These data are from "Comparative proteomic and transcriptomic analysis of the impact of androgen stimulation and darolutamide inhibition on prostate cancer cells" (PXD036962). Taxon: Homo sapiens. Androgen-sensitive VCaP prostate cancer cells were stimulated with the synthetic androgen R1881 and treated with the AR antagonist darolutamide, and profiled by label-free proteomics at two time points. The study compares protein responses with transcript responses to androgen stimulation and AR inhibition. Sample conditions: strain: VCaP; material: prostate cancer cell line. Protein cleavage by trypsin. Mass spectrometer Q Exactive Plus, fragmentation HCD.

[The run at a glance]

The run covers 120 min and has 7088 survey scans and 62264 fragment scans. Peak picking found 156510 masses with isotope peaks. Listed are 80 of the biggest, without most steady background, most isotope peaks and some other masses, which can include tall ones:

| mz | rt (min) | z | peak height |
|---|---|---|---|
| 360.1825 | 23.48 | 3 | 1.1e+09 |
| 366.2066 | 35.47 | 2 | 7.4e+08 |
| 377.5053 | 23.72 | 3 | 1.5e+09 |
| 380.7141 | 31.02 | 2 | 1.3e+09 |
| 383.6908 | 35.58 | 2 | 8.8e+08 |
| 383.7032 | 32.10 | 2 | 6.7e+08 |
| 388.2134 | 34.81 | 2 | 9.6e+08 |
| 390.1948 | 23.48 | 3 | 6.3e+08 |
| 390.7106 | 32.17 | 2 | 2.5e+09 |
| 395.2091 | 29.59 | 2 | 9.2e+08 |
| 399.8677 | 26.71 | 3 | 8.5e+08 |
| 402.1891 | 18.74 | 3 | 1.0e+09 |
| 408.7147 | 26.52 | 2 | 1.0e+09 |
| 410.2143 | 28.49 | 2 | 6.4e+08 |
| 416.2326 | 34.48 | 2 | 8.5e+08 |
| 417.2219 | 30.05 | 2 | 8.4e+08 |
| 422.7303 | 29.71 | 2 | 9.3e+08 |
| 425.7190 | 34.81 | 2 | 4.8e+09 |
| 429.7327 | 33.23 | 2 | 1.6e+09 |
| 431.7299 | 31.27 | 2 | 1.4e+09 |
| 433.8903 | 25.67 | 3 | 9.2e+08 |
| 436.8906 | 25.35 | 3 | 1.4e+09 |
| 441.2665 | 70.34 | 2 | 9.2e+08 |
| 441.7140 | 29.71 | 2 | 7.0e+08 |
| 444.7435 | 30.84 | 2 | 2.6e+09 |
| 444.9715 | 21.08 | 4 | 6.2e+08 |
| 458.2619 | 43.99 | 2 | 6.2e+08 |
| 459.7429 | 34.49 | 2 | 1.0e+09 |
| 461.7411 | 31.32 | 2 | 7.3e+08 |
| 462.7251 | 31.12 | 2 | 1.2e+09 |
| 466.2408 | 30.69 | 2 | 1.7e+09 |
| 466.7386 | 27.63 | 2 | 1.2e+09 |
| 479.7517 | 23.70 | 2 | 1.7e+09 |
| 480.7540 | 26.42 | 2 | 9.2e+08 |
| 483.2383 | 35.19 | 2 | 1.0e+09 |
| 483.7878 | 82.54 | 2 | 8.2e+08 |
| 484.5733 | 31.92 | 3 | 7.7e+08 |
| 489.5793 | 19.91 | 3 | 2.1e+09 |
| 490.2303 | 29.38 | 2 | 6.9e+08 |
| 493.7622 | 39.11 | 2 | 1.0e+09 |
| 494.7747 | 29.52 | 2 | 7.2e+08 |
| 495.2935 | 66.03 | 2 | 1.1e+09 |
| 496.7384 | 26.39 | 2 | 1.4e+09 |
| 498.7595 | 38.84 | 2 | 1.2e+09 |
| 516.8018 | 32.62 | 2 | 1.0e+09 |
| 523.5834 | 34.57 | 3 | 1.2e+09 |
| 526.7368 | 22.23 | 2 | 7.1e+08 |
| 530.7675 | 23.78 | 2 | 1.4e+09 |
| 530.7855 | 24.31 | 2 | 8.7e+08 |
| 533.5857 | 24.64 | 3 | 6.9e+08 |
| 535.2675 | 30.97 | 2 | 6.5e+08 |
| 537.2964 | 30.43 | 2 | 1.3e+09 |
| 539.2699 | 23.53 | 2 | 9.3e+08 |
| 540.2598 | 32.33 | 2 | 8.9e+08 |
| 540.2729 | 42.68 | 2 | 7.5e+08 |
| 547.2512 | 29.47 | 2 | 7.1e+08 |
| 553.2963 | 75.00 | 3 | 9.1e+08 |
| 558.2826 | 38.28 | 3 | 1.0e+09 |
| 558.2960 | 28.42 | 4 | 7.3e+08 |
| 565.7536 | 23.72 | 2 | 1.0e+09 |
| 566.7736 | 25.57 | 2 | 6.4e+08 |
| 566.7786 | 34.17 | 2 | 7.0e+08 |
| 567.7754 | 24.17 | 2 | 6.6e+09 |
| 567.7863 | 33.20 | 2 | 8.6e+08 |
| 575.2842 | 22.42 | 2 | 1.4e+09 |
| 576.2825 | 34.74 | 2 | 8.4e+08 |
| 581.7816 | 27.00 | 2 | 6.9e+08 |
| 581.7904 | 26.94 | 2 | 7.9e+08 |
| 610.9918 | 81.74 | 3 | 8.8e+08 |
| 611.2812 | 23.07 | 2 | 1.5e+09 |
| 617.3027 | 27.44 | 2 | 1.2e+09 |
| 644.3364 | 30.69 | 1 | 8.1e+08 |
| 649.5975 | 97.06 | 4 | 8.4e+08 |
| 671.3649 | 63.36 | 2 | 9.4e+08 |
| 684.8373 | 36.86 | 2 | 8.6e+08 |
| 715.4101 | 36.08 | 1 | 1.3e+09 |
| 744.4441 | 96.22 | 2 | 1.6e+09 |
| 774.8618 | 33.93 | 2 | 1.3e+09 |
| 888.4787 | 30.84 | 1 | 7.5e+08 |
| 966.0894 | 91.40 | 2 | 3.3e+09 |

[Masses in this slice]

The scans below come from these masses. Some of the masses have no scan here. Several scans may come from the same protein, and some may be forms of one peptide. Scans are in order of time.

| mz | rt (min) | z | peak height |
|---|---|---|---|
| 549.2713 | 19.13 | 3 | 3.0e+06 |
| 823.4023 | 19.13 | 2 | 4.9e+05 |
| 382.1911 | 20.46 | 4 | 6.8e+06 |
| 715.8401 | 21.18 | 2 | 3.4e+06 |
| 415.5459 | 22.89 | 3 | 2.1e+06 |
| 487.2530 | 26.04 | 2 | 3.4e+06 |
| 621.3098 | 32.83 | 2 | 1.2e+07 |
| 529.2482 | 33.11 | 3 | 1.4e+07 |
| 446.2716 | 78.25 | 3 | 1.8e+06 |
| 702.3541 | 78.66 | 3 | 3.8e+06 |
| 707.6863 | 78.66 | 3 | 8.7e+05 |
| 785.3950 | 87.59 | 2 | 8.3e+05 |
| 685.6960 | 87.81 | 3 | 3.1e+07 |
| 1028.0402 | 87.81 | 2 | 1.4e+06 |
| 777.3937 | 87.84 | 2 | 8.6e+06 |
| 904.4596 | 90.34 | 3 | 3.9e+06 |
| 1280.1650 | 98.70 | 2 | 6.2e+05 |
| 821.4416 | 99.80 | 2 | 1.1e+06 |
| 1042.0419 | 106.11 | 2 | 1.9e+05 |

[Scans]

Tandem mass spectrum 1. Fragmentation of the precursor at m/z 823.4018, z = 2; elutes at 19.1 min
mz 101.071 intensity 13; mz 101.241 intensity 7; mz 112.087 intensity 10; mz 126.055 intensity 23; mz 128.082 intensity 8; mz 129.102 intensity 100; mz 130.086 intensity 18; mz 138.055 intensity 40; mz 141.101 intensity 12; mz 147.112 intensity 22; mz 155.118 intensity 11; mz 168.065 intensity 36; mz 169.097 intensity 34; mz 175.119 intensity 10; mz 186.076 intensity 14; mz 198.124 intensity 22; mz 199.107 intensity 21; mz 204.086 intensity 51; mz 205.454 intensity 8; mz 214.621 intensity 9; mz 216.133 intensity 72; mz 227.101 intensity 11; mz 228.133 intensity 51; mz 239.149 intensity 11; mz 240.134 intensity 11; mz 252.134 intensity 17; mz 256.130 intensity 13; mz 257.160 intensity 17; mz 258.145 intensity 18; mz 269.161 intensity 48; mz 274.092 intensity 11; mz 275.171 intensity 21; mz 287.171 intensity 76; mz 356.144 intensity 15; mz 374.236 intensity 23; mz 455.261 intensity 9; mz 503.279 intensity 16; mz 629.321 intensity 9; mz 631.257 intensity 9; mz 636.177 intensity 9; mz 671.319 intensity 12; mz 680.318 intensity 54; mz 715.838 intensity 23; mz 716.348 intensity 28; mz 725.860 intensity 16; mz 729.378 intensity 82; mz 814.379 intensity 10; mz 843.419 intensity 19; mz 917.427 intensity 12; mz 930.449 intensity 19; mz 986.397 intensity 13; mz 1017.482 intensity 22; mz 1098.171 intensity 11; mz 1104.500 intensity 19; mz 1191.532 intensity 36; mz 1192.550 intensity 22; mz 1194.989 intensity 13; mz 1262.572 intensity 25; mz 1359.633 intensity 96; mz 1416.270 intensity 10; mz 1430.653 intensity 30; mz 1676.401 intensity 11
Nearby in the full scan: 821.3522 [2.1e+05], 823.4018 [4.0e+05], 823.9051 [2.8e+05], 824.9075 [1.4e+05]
Marked peaks: 147.112 y1 +K; 275.171 y2 +Q; 374.236 y3 +V; 503.279 y4 +E; 729.378 y6 +PE; 843.419 y7 +N; 930.449 y8 +S; 1017.482 y9 +S; 1104.500 y10 +S; 1191.532 y11 +S; 1262.572 y12 +A; 1359.633 y13 +P; 680.318 y13++; 1430.653 y14 +A; 715.838 y14++; 216.133 b2 +SK; 287.171 b3 +A; 455.261 b5 +PA; 629.321 b7 +SS; 716.348 b8 +S; 917.427 b10 +SN; 129.102 y1-H2O; 130.086 y1-NH3; 257.160 y2-H2O; 258.145 y2-NH3; 671.319 y13-H2O++; 198.124 b2-H2O; 199.107 b2-NH3; 269.161 b3-H2O; 814.379 p-H2O++; 141.101 internal-AP-CO; 169.097 internal-AP; 227.101 internal-PE; 228.133 internal-VQ; 240.134 internal-APA; 256.130 internal-PAS; 356.144 internal-PEE; 101.071 imm Q
Best hit: SKAPASSSSNPEEVQK - 99%
Source protein: Kanadaptin (SLC4A1AP, Q9BWU0)

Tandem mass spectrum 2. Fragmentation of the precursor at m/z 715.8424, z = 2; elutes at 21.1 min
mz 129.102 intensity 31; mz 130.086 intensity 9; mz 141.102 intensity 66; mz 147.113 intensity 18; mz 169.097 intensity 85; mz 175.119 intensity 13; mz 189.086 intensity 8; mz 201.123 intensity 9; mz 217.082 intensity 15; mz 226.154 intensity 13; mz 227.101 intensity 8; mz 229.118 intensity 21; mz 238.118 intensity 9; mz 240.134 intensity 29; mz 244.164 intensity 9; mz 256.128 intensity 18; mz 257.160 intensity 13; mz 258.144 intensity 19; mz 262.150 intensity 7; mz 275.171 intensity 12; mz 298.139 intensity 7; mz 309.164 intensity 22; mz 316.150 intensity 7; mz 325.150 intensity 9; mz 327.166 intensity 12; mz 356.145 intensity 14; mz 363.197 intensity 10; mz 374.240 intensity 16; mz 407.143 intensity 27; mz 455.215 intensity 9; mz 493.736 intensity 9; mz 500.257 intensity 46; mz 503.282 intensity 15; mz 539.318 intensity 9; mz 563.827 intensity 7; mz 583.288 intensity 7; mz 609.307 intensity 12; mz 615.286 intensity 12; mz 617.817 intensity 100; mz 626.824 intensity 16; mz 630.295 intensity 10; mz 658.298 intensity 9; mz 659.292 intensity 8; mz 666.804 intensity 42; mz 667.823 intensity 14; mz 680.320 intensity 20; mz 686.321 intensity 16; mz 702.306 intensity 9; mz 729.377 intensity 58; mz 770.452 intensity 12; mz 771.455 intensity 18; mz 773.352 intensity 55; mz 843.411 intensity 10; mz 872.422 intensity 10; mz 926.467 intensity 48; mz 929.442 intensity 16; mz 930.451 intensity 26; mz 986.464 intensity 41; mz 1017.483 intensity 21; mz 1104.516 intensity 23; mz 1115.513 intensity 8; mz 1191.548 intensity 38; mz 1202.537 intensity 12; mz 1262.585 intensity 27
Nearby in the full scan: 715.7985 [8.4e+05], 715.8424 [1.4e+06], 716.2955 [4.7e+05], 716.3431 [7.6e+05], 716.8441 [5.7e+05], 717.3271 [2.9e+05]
Against scan 1, the neutral mass is about 215.12 Da lighter. Recurring here: that scan's y6, y7, y8, y9, y10, y11, y12 and y13++. Moved by the same mass: that scan's b10 to 702.306 (b8 here).
Marked peaks: 147.113 y1 +K; 275.171 y2 +Q; 374.240 y3 +V; 503.282 y4 +E; 729.377 y6 +PE; 843.411 y7 +N; 930.451 y8 +S; 1017.483 y9 +S; 1104.516 y10 +S; 1191.548 y11 +S; 1262.585 y12 +A; 680.320 y13++ +P; 169.097 b2 +AP; 240.134 b3 +A; 327.166 b4 +S; 702.306 b8; 129.102 y1-H2O; 130.086 y1-NH3; 257.160 y2-H2O; 258.144 y2-NH3; 141.102 a2; 238.118 internal-PAS-H2O; 256.128 internal-PAS; 356.145 internal-PEE; 455.215 internal-PEEV
Best hit: APASSSSNPEEVQK - 99%
Source protein: Kanadaptin (SLC4A1AP, Q9BWU0)

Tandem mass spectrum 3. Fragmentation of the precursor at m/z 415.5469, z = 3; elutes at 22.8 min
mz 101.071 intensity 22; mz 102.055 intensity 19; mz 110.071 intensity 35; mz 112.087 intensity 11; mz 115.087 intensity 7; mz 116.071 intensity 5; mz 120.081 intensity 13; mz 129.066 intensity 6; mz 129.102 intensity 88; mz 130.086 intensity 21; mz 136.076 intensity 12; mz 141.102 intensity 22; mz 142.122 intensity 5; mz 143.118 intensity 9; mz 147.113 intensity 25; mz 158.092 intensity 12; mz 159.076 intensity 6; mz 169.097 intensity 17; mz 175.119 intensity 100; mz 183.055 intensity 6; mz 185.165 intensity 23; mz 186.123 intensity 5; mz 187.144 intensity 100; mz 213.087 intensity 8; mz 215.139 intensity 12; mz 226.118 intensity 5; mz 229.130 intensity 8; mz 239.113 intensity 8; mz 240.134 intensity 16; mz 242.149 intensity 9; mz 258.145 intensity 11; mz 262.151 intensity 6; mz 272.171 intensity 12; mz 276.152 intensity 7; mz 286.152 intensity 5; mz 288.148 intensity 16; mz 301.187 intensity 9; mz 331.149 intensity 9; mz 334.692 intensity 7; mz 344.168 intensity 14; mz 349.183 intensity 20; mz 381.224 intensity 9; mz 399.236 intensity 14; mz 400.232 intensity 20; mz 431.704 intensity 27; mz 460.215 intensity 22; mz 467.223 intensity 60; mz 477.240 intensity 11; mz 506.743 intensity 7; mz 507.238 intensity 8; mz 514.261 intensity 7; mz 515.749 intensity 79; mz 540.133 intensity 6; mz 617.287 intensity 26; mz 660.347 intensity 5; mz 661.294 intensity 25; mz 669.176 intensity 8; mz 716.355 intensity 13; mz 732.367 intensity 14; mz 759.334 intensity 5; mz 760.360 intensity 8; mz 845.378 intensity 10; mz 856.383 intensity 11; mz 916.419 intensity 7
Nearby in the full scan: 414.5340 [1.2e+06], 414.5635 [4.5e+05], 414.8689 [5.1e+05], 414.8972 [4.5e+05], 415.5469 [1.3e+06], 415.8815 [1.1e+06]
Marked peaks: 175.119 y1 +R; 288.148 y4++ +ERD; 431.704 y7++ +SAE; 467.223 y8++ +A; 515.749 y9++ +P; 344.168 y9+++; 215.139 b2 +TL; 158.092 y1-NH3; 845.378 y7-NH3; 916.419 y8-NH3; 506.743 y9-H2O++; 507.238 y9-NH3++; 187.144 a2; 102.055 imm E; 112.087 imm R-NH3
Best hit: TLPASAEERDR - 99%
Source protein: Protein FAM83H (FAM83H, Q6ZRV2)

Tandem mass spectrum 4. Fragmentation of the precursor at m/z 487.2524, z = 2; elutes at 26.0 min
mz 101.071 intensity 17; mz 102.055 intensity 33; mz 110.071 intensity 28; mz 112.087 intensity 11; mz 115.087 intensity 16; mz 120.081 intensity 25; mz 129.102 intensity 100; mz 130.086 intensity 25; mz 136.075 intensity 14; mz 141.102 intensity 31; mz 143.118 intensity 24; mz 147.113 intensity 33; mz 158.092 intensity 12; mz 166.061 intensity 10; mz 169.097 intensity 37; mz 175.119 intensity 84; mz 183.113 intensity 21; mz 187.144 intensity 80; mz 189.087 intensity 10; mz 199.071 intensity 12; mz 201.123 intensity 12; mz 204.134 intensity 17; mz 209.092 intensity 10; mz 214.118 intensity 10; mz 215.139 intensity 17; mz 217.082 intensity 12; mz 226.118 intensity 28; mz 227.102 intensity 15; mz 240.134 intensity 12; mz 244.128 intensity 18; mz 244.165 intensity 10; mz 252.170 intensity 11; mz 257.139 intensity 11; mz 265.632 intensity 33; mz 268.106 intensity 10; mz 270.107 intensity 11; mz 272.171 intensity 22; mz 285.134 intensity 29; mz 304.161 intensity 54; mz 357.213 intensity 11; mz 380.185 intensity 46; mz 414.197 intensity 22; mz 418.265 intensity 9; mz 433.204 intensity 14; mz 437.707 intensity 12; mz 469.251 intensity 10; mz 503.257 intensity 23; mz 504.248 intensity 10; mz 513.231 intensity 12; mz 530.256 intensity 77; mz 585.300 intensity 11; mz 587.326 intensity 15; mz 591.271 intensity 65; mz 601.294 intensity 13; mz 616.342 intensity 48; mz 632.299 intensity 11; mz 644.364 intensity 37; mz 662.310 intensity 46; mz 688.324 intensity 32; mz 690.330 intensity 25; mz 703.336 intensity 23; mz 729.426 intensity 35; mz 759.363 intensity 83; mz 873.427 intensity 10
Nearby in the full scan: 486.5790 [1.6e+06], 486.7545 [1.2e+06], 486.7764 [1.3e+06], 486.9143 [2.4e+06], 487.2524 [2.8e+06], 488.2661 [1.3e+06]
Relative to scan 3, the neutral mass is about 271.13 Da lighter. Recurring here: scan 3's b2 and y1. Moved by the same mass, divided by the ion's charge: scan 3's y9++ to 380.185 (y7++ here).
Marked peaks: 175.119 y1 +R; 304.161 y2 +E; 433.204 y3 +E; 591.271 y5 +SA; 662.310 y6 +A; 759.363 y7 +P; 380.185 y7++; 215.139 b2 +TL; 158.092 y1-NH3; 187.144 a2; 102.055 imm E; 112.087 imm R-NH3
Best hit: TLPASAEER - 99%
Source protein: Protein FAM83H (FAM83H, Q6ZRV2)

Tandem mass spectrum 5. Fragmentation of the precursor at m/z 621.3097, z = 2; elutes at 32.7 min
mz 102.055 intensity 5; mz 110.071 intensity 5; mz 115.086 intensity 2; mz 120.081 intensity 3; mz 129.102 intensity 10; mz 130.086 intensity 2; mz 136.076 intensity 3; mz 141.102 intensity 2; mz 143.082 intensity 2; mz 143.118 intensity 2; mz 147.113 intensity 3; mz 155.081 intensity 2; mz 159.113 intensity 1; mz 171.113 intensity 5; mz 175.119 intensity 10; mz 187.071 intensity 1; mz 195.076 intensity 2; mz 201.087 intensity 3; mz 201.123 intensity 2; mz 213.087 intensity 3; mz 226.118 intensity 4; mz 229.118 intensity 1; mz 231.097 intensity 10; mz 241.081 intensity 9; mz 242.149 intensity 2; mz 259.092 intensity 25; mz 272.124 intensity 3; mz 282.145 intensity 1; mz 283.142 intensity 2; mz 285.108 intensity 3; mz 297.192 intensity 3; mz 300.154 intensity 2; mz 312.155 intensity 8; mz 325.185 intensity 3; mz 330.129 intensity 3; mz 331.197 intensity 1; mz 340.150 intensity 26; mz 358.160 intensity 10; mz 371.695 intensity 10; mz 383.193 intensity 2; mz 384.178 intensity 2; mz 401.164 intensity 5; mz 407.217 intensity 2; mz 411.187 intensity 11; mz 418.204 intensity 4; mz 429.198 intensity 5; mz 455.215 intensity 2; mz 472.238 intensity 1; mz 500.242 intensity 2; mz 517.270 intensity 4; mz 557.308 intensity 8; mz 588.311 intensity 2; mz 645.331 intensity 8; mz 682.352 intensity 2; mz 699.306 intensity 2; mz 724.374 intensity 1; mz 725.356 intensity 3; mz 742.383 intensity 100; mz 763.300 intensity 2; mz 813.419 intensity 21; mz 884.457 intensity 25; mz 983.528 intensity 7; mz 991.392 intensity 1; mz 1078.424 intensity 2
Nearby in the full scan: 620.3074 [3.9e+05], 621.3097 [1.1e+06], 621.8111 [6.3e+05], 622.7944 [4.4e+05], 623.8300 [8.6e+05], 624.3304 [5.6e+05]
Marked peaks: 175.119 y1 +R; 418.204 y4 +GGE; 517.270 y5 +V; 588.311 y6 +A; 645.331 y7 +G; 742.383 y8 +P; 371.695 y8++; 813.419 y9 +A; 407.217 y9++; 884.457 y10 +A; 983.528 y11 +V; 259.092 b2 +EE; 358.160 b3 +V; 429.198 b4 +A; 724.374 y8-H2O; 241.081 b2-H2O; 340.150 b3-H2O; 411.187 b4-H2O; 102.055 a1; 231.097 a2; 115.086 internal-AA-CO; 143.082 internal-AA; 143.118 internal-VA-CO; 155.081 internal-PG; 171.113 internal-VA; 187.071 internal-GE; 201.123 internal-EV-CO; 226.118 internal-APG; 229.118 internal-EV; 242.149 internal-VAA; 282.145 internal-EVA-H2O; 300.154 internal-EVA; 325.185 internal-PGAV
Best hit: EEVAAPGAVGGER - 99%
Source protein: Protein FAM83H (FAM83H, Q6ZRV2)

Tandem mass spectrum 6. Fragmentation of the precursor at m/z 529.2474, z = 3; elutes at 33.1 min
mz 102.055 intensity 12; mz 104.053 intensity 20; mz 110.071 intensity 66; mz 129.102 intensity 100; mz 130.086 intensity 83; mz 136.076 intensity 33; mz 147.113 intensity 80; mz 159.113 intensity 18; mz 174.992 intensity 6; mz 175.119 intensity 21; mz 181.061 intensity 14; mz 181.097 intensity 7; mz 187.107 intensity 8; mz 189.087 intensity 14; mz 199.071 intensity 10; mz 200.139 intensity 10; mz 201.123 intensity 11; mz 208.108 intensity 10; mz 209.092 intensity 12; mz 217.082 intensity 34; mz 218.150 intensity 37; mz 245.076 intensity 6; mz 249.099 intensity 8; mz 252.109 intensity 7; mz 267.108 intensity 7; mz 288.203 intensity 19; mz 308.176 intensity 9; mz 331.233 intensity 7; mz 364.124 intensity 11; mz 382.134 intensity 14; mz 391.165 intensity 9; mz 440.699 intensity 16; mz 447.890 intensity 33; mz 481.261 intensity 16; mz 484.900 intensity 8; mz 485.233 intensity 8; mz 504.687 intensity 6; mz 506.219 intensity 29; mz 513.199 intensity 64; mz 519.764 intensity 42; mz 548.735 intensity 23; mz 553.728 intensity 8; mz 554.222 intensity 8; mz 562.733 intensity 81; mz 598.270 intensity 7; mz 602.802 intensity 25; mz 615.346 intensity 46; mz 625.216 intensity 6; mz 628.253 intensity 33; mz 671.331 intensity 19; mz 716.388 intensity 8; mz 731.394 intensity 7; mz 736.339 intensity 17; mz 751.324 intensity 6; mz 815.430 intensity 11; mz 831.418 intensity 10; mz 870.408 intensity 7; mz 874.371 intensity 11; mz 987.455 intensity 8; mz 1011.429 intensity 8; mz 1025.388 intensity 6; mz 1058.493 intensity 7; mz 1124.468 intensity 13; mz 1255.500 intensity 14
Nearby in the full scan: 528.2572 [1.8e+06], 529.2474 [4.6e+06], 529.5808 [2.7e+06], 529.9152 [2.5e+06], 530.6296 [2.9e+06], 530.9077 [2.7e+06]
Marked peaks: 147.113 y1 +K; 218.150 y2 +A; 331.233 y3 +L; 481.261 y8++; 602.802 y10++ +NE; 671.331 y11++ +H; 447.890 y11+++; 245.076 b2 +DE; 382.134 b3 +H; 625.216 b5 +NE; 1025.388 b8 +ERD; 513.199 b8++; 1124.468 b9 +V; 562.733 b9++; 1255.500 b10 +M; 628.253 b10++; 129.102 y1-H2O; 130.086 y1-NH3; 200.139 y2-H2O; 201.123 y2-NH3; 364.124 b3-H2O; 504.687 b8-NH3++; 553.728 b9-H2O++; 554.222 b9-NH3++; 217.082 a2; 249.099 internal-EH-H2O; 252.109 internal-HN; 267.108 internal-EH; 102.055 imm E; 104.053 imm M; 110.071 imm H
Best hit: DEHNEERDVMLAK - 99%
Source protein: DNA replication licensing factor MCM5 (MCM5, P33992)

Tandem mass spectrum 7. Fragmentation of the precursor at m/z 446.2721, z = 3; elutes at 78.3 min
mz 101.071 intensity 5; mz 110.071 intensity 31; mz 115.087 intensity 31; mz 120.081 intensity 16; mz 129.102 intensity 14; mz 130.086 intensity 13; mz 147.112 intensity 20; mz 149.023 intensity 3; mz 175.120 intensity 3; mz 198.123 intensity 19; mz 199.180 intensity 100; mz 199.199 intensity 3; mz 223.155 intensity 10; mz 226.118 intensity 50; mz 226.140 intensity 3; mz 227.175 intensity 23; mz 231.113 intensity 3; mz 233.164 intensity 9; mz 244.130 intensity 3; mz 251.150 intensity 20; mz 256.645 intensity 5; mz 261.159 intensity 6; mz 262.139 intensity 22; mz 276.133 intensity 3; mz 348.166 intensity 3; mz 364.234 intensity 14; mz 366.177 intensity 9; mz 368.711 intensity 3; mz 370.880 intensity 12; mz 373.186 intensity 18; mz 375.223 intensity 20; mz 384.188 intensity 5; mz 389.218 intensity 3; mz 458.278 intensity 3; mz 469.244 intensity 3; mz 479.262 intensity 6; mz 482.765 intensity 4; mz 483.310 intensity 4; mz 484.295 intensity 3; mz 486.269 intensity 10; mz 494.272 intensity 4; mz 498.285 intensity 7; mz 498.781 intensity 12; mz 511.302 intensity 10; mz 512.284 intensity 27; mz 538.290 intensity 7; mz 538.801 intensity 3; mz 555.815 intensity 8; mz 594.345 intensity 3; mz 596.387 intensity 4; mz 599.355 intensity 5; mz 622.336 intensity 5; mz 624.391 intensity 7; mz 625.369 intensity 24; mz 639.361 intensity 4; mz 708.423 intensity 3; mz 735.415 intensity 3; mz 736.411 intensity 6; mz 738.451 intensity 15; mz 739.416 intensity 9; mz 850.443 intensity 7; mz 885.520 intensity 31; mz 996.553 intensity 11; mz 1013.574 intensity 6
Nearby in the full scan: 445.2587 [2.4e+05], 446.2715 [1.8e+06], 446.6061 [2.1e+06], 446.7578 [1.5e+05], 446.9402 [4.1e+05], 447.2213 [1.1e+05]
Marked peaks: 147.112 y1 +K; 262.139 y2 +D; 375.223 y3 +L; 512.284 y4 +H; 256.645 y4++; 625.369 y5 +L; 738.451 y6 +L; 885.520 y7 +F; 1013.574 y8 +Q; 555.815 y9++ +P; 370.880 y9+++; 227.175 b2 +LL; 599.355 b5 +PQF; 129.102 y1-H2O; 130.086 y1-NH3; 244.130 y2-H2O; 494.272 y4-H2O; 996.553 y8-NH3; 498.285 y8-H2O++; 498.781 y8-NH3++; 199.180 a2; 198.123 internal-PQ-CO; 223.155 internal-LH-CO; 226.118 internal-PQ; 233.164 internal-FL-CO; 251.150 internal-LH; 261.159 internal-FL; 276.133 internal-QF; 364.234 internal-LLH; 366.177 internal-HLD; 373.186 internal-PQF; 389.218 internal-QFL; 479.262 internal-LHLD; 486.269 internal-LPQF; 511.302 internal-FLLH; 736.411 internal-PQFLLH; 101.071 imm Q; 110.071 imm H; 120.081 imm F
Best hit: LLPQFLLHLDK - 99%
Source protein: Carnosine N-methyltransferase (CARNMT1, Q8N4J0)

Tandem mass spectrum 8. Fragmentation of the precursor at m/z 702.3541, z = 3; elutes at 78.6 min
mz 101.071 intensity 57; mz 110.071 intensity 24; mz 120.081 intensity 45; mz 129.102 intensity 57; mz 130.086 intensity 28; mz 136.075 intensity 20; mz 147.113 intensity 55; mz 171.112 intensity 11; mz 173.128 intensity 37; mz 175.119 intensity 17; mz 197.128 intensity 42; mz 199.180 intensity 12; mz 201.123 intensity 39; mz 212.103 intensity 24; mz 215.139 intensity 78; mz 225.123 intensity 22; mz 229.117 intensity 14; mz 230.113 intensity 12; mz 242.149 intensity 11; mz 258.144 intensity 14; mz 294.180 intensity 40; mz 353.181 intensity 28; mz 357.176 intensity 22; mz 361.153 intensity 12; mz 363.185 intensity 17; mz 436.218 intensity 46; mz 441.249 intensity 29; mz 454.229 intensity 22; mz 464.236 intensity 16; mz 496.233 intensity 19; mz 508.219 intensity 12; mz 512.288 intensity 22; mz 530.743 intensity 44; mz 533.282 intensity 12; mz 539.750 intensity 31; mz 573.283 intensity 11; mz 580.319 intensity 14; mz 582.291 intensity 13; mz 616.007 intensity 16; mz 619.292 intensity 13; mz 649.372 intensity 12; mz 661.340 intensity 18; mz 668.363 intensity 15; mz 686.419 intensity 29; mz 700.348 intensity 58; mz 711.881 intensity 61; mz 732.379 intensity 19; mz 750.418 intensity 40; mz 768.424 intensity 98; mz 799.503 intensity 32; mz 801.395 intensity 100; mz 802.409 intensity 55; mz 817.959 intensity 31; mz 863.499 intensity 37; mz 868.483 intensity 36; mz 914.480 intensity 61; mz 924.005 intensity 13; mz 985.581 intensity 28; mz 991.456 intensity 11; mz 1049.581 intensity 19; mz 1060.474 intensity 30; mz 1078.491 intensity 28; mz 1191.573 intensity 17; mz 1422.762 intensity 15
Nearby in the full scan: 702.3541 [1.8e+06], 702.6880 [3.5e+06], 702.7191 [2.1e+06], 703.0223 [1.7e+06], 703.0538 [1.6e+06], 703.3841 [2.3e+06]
Marked peaks: 147.113 y1 +K; 294.180 y2 +F; 441.249 y3 +F; 512.288 y4 +A; 700.348 y6 +GM; 801.395 y7 +T; 914.480 y8 +L; 171.112 b2 +IG; 533.282 b5 +PQH; 661.340 b6 +Q; 732.379 b7 +A; 991.456 b10 +GSD; 496.233 b10++; 1078.491 b11 +S; 539.750 b11++; 1191.573 b12 +L; 129.102 y1-H2O; 130.086 y1-NH3; 1060.474 b11-H2O; 530.743 b11-H2O++; 361.153 internal-TGMA; 619.292 internal-PQHQAG; 101.071 imm Q; 110.071 imm H; 120.081 imm F
Best hit: IGPQHQAGSDSLLTGMAFFK - 99%
Source protein: CCR4-NOT transcription complex subunit 7 (CNOT7, Q9UIV1)

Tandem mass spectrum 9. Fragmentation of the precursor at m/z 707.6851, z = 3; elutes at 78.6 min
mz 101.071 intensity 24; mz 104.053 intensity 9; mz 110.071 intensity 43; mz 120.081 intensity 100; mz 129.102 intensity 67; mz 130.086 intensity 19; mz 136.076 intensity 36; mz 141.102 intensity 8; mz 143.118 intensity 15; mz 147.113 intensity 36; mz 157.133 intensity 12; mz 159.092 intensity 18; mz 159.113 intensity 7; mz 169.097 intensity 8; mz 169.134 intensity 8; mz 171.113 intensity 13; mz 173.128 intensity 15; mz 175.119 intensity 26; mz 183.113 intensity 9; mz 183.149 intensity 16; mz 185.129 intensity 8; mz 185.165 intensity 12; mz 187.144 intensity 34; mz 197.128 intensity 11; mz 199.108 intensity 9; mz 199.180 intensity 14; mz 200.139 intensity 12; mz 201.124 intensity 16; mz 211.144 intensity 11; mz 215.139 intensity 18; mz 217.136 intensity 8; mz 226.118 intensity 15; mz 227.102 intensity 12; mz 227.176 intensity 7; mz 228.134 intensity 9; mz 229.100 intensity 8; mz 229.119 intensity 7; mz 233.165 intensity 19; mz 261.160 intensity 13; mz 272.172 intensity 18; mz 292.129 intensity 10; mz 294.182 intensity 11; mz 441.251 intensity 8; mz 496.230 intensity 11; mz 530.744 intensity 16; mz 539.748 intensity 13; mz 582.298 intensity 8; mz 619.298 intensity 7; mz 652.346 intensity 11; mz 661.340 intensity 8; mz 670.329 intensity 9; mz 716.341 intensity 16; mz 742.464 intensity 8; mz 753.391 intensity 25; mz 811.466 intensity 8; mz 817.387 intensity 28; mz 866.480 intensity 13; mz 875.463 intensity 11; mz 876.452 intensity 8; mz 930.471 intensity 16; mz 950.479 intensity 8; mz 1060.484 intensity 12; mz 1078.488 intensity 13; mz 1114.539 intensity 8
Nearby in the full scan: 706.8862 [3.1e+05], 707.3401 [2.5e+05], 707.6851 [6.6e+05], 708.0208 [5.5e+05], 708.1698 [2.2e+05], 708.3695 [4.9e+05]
Relative to scan 8, the neutral mass is about 15.99 Da heavier. The peaks in common include scan 8's b2, b6, b10++, b11, b11++, y1, y2 and y3. Shifted by that mass: scan 8's y6 to 716.341, y7 to 817.387, y8 to 930.471.
Marked peaks: 147.113 y1 +K; 294.182 y2 +F; 441.251 y3 +F; 716.341 y6 +GM[Oxidation]A; 817.387 y7 +T; 930.471 y8 +L; 171.113 b2 +IG; 661.340 b6; 496.230 b10++; 1078.488 b11 +S; 539.748 b11++; 129.102 y1-H2O; 130.086 y1-NH3; 652.346 y6-CH4SO; 753.391 y7-CH4SO; 866.480 y8-CH4SO; 1060.484 b11-H2O; 530.744 b11-H2O++; 143.118 a2; 619.298 internal-PQHQAG; 101.071 imm Q; 104.053 imm M; 110.071 imm H; 120.081 imm F
Best hit: IGPQHQAGSDSLLTGM[Oxidation]AFFK - 99%
Source protein: CCR4-NOT transcription complex subunit 7 (CNOT7, Q9UIV1)

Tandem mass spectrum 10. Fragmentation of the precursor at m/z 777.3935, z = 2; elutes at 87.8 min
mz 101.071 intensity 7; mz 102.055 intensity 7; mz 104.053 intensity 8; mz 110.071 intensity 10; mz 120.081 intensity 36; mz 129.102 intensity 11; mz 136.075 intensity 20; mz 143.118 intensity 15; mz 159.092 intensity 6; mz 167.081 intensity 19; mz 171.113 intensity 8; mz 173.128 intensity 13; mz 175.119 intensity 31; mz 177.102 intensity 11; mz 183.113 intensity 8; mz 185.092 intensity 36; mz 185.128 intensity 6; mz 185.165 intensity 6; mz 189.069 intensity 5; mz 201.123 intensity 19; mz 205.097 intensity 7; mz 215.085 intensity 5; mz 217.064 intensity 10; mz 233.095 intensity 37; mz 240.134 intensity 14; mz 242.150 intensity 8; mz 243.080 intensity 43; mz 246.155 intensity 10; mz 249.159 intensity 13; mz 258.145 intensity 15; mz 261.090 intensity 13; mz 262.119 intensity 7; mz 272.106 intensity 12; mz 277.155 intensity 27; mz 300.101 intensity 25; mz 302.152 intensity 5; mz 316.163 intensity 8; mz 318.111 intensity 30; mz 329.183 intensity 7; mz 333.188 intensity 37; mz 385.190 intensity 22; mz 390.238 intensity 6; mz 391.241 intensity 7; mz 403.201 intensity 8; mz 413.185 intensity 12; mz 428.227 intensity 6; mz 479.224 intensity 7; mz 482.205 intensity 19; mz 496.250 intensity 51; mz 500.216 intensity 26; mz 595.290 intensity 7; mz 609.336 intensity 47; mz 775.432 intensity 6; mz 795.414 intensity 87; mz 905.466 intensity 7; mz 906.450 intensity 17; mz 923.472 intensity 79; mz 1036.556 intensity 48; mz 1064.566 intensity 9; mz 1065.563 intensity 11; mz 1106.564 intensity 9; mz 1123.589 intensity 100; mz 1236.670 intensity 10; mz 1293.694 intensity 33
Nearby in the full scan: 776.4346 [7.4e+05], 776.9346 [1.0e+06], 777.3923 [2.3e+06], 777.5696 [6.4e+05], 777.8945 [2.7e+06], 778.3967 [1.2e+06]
Marked peaks: 175.119 y1 +R; 246.155 y2 +A; 333.188 y3 +S; 496.250 y4 +Y; 609.336 y5 +L; 795.414 y6 +W; 923.472 y7 +Q; 1036.556 y8 +L; 1123.589 y9 +S; 1236.670 y10 +L; 1293.694 y11 +G; 261.090 b2 +EM; 318.111 b3 +G; 316.163 y3-NH3; 479.224 y4-NH3; 905.466 y7-H2O; 906.450 y7-NH3; 1106.564 y9-NH3; 243.080 b2-H2O; 300.101 b3-H2O; 413.185 b4-H2O; 500.216 b5-H2O; 102.055 a1; 233.095 a2; 143.118 internal-GL-CO; 171.113 internal-GL; 173.128 internal-LS-CO; 183.113 internal-LS-H2O; 189.069 internal-MG; 201.123 internal-LS; 240.134 internal-GLS-H2O; 242.150 internal-LQ; 249.159 internal-LY-CO; 258.145 internal-GLS; 277.155 internal-LY; 302.152 internal-MGL; 329.183 internal-SLQ; 428.227 internal-LQW; 101.071 imm Q; 104.053 imm M; 136.075 imm Y; 159.092 imm W
Best hit: EMGLSLQWLYSAR - 99%
Source protein: Transferrin receptor protein 1 (TFRC, P02786)

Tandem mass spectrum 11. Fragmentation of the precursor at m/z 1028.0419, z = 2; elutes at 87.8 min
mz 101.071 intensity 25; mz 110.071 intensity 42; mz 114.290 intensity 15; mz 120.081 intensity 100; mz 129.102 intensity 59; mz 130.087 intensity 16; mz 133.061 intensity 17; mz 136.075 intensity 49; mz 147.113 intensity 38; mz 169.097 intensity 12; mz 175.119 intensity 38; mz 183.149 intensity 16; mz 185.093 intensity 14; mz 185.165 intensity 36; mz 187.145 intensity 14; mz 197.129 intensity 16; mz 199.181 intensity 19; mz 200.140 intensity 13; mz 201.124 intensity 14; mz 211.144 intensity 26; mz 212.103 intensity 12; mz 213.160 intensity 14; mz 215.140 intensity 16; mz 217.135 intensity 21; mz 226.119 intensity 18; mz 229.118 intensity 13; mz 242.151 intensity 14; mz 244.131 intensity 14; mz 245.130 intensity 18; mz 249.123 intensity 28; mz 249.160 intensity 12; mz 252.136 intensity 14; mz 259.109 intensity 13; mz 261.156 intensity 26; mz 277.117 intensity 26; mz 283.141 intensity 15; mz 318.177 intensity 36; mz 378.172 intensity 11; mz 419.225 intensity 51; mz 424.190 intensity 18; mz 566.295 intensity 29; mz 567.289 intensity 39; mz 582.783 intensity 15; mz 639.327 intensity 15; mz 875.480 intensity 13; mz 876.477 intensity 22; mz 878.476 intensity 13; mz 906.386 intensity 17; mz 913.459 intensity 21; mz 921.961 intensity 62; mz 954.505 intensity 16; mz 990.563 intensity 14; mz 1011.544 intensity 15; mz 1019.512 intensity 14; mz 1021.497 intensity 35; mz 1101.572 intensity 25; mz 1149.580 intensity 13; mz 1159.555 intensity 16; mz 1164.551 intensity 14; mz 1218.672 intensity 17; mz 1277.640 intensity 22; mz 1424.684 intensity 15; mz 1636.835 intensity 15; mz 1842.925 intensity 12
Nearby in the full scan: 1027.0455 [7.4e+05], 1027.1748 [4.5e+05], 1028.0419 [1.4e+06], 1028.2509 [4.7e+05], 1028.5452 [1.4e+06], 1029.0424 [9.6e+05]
Marked peaks: 147.113 y1 +K; 261.156 y2 +N; 318.177 y3 +G; 419.225 y4 +T; 566.295 y5 +F; 954.505 y8 +FQL; 1842.925 y15; 921.961 y15++; 213.160 b2 +VL; 1101.572 b9; 129.102 y1-H2O; 130.087 y1-NH3; 244.131 y2-NH3; 185.165 a2; 101.071 imm Q; 120.081 imm F
Best hit: VLPFFERPDFQLFTGNK - 90%
Source protein: ERO1-like protein alpha (ERO1A, Q96HE7)

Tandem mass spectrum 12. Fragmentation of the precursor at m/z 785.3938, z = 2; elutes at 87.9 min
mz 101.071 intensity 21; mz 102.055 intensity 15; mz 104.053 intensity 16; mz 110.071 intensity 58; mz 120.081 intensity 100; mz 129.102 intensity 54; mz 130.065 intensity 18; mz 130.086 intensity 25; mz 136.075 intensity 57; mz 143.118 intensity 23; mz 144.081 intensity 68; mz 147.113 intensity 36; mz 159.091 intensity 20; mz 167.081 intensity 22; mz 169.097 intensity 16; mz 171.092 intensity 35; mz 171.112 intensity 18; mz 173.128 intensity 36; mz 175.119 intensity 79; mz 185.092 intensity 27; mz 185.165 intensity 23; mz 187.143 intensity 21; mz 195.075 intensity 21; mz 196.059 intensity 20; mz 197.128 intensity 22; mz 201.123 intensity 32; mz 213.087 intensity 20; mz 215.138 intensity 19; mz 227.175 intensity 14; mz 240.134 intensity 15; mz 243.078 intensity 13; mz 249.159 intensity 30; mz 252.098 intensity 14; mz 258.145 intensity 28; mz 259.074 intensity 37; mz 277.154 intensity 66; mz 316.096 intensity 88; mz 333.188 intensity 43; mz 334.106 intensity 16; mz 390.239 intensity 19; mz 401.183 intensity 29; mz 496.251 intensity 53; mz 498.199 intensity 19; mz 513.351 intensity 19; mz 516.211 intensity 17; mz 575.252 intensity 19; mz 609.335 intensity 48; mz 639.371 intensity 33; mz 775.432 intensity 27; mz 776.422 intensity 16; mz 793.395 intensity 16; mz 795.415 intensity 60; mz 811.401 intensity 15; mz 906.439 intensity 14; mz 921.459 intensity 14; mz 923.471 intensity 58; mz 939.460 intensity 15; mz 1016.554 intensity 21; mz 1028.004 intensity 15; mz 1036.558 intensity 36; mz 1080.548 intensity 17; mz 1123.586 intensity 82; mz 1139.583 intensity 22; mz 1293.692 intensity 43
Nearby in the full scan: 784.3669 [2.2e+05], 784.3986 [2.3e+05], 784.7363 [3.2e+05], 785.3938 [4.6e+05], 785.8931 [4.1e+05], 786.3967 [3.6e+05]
Compared with scan 10, this peptide measures about 16.00 Da heavier. Shared peaks include scan 10's y3, y4, y5, y6, y7, y8, y9 and y11. Shifted by that mass: scan 10's b3 to 334.106.
Marked peaks: 175.119 y1 +R; 333.188 y3 +SA; 496.251 y4 +Y; 609.335 y5 +L; 795.415 y6 +W; 923.471 y7 +Q; 1036.558 y8 +L; 1123.586 y9 +S; 1293.692 y11 +GL; 334.106 b3 +EM[Oxidation]G; 906.439 y7-NH3; 213.087 b2-CH4SO; 259.074 b2-H2O; 316.096 b3-H2O; 516.211 b5-H2O; 102.055 a1; 240.134 internal-GLS-H2O; 258.145 internal-GLS; 101.071 imm Q; 104.053 imm M; 136.075 imm Y; 159.091 imm W
Best hit: EM[Oxidation]GLSLQWLYSAR - 99%
Source protein: Transferrin receptor protein 1 (TFRC, P02786)

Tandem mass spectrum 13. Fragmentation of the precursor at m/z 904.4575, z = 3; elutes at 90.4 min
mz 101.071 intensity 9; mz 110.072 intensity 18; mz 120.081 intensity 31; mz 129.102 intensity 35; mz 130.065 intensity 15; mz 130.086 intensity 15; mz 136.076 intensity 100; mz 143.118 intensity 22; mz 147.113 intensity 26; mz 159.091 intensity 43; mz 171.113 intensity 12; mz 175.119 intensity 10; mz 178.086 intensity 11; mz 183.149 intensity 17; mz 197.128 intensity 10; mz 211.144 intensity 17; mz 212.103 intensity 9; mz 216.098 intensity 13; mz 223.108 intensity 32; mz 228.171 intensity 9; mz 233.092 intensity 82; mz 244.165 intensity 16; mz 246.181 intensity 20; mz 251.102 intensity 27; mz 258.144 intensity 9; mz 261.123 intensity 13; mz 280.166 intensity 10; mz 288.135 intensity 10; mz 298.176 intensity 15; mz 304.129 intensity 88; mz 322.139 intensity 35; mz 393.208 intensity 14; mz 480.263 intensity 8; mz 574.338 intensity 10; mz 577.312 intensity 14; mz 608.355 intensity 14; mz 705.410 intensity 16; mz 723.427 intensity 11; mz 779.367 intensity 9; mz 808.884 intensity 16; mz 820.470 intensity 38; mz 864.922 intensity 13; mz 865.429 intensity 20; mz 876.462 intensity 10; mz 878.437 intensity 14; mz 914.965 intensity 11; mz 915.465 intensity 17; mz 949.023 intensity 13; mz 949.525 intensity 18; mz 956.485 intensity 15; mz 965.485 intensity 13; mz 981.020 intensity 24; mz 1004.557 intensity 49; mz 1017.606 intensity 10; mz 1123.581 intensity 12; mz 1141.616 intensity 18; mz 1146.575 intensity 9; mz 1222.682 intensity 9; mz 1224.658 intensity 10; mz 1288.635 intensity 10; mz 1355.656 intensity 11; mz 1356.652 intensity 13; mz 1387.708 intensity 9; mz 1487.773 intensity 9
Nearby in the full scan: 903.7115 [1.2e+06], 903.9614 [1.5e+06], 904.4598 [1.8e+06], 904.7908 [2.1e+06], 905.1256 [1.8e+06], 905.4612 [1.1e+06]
Marked peaks: 147.113 y1 +K; 246.181 y2 +V; 1004.557 y8; 1141.616 y9 +H; 1387.708 y11 +VM[Oxidation]; 981.020 y16++; 251.102 b2 +YS; 322.139 b3 +A; 129.102 y1-H2O; 130.086 y1-NH3; 228.171 y2-H2O; 1224.658 y10-CH4SO; 949.023 y16-CH4SO++; 233.092 b2-H2O; 304.129 b3-H2O; 223.108 a2; 143.118 internal-AV-CO; 171.113 internal-AV; 183.149 internal-PL-CO; 211.144 internal-PL; 212.103 internal-NP; 216.098 internal-TN; 258.144 internal-SAV; 280.166 internal-PLS-H2O; 298.176 internal-PLS; 110.072 imm H; 120.081 imm F; 136.076 imm Y; 159.091 imm W; 949.525 y16-CH4SO++ 13C
Best hit: YSAVDTNPLSLYVM[Oxidation]HPFWNTIVK - 90%
Source protein: Ethanolaminephosphotransferase 1 (SELENOI, Q9C0D9)

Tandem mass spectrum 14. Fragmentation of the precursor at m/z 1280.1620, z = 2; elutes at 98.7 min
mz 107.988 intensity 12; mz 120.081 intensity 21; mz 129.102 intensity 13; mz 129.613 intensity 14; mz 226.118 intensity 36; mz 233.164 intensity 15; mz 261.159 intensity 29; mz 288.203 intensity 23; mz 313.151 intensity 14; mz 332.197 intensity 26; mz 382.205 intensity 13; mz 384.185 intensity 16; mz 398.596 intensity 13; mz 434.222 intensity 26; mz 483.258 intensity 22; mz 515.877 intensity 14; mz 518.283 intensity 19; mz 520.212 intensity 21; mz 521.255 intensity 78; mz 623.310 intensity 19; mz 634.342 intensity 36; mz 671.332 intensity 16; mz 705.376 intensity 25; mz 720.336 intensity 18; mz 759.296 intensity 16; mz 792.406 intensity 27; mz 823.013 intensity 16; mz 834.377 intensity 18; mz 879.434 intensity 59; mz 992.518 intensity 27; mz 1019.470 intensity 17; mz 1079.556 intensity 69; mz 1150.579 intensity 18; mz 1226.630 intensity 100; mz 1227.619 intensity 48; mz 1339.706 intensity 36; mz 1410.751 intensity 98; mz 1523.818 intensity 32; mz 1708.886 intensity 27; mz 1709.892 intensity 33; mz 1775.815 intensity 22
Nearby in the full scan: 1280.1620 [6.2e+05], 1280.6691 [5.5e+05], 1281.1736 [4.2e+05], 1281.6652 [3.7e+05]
Marked peaks: 434.222 y4; 521.255 y5 +S; 634.342 y6 +L; 705.376 y7 +A; 792.406 y8 +S; 879.434 y9 +S; 992.518 y10 +L; 1079.556 y11 +S; 1226.630 y12 +F; 1339.706 y13 +I; 1410.751 y14 +A; 1523.818 y15 +I; 1708.886 y17 +GQ; 261.159 b2 +FL; 332.197 b3 +A; 129.102 y1-H2O; 834.377 b8-NH3; 1019.470 b10-NH3; 233.164 a2; 120.081 imm F; 1709.892 y17 13C
Best hit: FLAAGNNYGQIAIFSLSSALSSEAK - 99%
Source protein: THO complex subunit 6 (THOC6, Q86W42)

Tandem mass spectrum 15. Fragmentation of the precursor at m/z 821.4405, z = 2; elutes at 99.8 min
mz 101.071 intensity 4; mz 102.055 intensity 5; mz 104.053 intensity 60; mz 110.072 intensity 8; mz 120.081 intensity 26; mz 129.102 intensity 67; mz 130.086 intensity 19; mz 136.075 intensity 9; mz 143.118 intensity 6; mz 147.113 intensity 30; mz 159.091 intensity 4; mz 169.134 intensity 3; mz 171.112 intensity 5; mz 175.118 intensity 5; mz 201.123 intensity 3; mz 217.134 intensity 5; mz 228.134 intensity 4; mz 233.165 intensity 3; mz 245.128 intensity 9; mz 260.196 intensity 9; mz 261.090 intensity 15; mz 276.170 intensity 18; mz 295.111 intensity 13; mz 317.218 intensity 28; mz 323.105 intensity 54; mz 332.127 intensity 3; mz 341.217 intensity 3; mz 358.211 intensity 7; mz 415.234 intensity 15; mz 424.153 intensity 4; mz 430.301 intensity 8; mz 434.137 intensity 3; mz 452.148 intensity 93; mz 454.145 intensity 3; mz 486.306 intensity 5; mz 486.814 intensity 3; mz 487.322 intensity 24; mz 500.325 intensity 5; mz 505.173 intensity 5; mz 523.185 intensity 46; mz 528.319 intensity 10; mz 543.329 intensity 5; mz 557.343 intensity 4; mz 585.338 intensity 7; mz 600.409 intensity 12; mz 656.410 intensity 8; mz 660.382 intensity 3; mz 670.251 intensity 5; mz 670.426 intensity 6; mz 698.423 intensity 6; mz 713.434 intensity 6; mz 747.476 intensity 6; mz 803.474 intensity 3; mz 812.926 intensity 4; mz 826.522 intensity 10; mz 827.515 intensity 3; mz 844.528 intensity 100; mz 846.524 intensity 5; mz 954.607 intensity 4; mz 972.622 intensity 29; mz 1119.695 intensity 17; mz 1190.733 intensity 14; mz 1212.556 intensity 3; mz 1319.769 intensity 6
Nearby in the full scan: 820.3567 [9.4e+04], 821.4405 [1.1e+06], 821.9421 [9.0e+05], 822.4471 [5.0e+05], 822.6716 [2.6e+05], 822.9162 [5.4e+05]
Marked peaks: 147.113 y1 +K; 260.196 y2 +L; 317.218 y3 +G; 430.301 y4 +I; 487.322 y5 +G; 600.409 y6 +L; 747.476 y7 +F; 844.528 y8 +P; 972.622 y9 +K; 486.814 y9++; 1119.695 y10 +F; 1190.733 y11 +A; 1319.769 y12 +E; 660.382 y12++; 323.105 b2 +[Formyl]-YM; 452.148 b3 +E; 523.185 b4 +A; 670.251 b5 +F; 129.102 y1-H2O; 130.086 y1-NH3; 434.137 b3-H2O; 505.173 b4-H2O; 295.111 a2; 424.153 a3; 812.926 p-NH3++; 143.118 internal-LG-CO; 171.112 internal-LG; 217.134 internal-PF-CO; 228.134 internal-GIG; 245.128 internal-PF; 261.090 internal-ME; 276.170 internal-FK; 332.127 internal-MEA; 341.217 internal-LGIG; 358.211 internal-PFL; 415.234 internal-PFLG; 486.306 internal-KPFL; 528.319 internal-PFLGI; 585.338 internal-PFLGIG; 102.055 imm E; 104.053 imm M; 120.081 imm F; 136.075 imm Y
Best hit: [Formyl]-YMEAFKPFLGIGLK - 90%
Source protein: Importin subunit beta-1 (KPNB1, Q14974)

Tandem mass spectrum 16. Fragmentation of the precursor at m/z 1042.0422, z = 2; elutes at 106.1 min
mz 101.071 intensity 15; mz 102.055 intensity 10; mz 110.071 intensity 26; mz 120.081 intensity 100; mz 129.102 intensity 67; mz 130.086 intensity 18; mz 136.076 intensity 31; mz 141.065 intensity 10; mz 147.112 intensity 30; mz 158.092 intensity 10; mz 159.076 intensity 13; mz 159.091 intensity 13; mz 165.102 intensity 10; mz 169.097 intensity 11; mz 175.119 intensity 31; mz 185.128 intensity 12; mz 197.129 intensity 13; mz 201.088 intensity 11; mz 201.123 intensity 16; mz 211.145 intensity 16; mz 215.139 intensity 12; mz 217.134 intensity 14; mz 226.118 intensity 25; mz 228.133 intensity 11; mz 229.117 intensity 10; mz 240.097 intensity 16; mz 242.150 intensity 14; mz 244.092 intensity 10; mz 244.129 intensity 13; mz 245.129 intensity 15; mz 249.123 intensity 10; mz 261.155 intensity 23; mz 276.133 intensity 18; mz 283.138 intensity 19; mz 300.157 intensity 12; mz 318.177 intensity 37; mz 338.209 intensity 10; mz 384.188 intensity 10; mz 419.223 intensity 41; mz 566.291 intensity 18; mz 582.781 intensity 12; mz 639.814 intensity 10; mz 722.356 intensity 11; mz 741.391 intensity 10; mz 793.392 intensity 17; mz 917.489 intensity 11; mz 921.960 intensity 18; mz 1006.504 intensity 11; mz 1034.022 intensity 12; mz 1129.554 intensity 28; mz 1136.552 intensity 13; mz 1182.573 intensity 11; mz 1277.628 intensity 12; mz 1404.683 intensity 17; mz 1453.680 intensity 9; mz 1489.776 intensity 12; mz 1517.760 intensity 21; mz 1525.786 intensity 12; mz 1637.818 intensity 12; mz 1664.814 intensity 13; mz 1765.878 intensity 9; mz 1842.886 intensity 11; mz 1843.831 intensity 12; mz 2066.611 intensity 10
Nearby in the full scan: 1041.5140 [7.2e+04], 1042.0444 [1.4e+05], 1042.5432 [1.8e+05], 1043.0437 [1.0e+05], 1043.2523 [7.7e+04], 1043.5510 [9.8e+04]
Compared with scan 11, this peptide measures about 28.00 Da heavier. The peaks in common include that scan's y1, y2, y3, y4, y5, y15 and y15++. Shifted by that mass: scan 11's b9 to 1129.554.
Marked peaks: 147.112 y1 +K; 261.155 y2 +N; 318.177 y3 +G; 419.223 y4 +T; 566.291 y5 +F; 1842.886 y15; 921.960 y15++; 338.209 b3 +[Formyl]-VLP; 917.489 b7; 1129.554 b9 +PD; 1404.683 b11 +FQ; 1517.760 b12 +L; 1765.878 b14 +FT; 129.102 y1-H2O; 130.086 y1-NH3; 244.129 y2-NH3; 1489.776 a12; 101.071 imm Q; 102.055 imm E; 120.081 imm F
Best hit: [Formyl]-VLPFFERPDFQLFTGNK - 85%
Source protein: ERO1-like protein alpha (ERO1A, Q96HE7)

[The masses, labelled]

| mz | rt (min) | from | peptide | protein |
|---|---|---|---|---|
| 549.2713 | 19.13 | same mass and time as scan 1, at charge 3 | SKAPASSSSNPEEVQK | SLC4A1AP |
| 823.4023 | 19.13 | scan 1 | SKAPASSSSNPEEVQK | SLC4A1AP |
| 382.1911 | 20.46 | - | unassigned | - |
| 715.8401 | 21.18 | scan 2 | APASSSSNPEEVQK | SLC4A1AP |
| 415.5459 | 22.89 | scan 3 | TLPASAEERDR | FAM83H |
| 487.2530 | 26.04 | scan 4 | TLPASAEER | FAM83H |
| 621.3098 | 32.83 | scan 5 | EEVAAPGAVGGER | FAM83H |
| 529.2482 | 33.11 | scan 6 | DEHNEERDVMLAK | MCM5 |
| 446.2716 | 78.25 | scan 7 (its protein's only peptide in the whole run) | LLPQFLLHLDK | CARNMT1 (rests on one peptide) |
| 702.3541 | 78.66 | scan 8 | IGPQHQAGSDSLLTGMAFFK | CNOT7 |
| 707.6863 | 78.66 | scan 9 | IGPQHQAGSDSLLTGM[Oxidation]AFFK | CNOT7 |
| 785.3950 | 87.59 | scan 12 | EM[Oxidation]GLSLQWLYSAR | TFRC |
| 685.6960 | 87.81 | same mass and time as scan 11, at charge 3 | VLPFFERPDFQLFTGNK | ERO1A |
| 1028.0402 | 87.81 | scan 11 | VLPFFERPDFQLFTGNK | ERO1A |
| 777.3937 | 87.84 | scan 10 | EMGLSLQWLYSAR | TFRC |
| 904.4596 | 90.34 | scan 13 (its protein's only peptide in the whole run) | YSAVDTNPLSLYVM[Oxidation]HPFWNTIVK | SELENOI (rests on one peptide) |
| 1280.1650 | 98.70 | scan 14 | FLAAGNNYGQIAIFSLSSALSSEAK | THOC6 |
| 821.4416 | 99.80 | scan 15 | [Formyl]-YMEAFKPFLGIGLK | KPNB1 |
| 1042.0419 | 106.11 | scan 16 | [Formyl]-VLPFFERPDFQLFTGNK | ERO1A |

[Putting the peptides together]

- Scans 1 and 2: 2 peptides of Kanadaptin (SLC4A1AP, Q9BWU0). These scans cover residues 33-48 of its 742 residues.
- Scans 3, 4 and 5: 3 peptides of Protein FAM83H (FAM83H, Q6ZRV2). These scans cover residues 771-783 and 1108-1118 of its 1179 residues.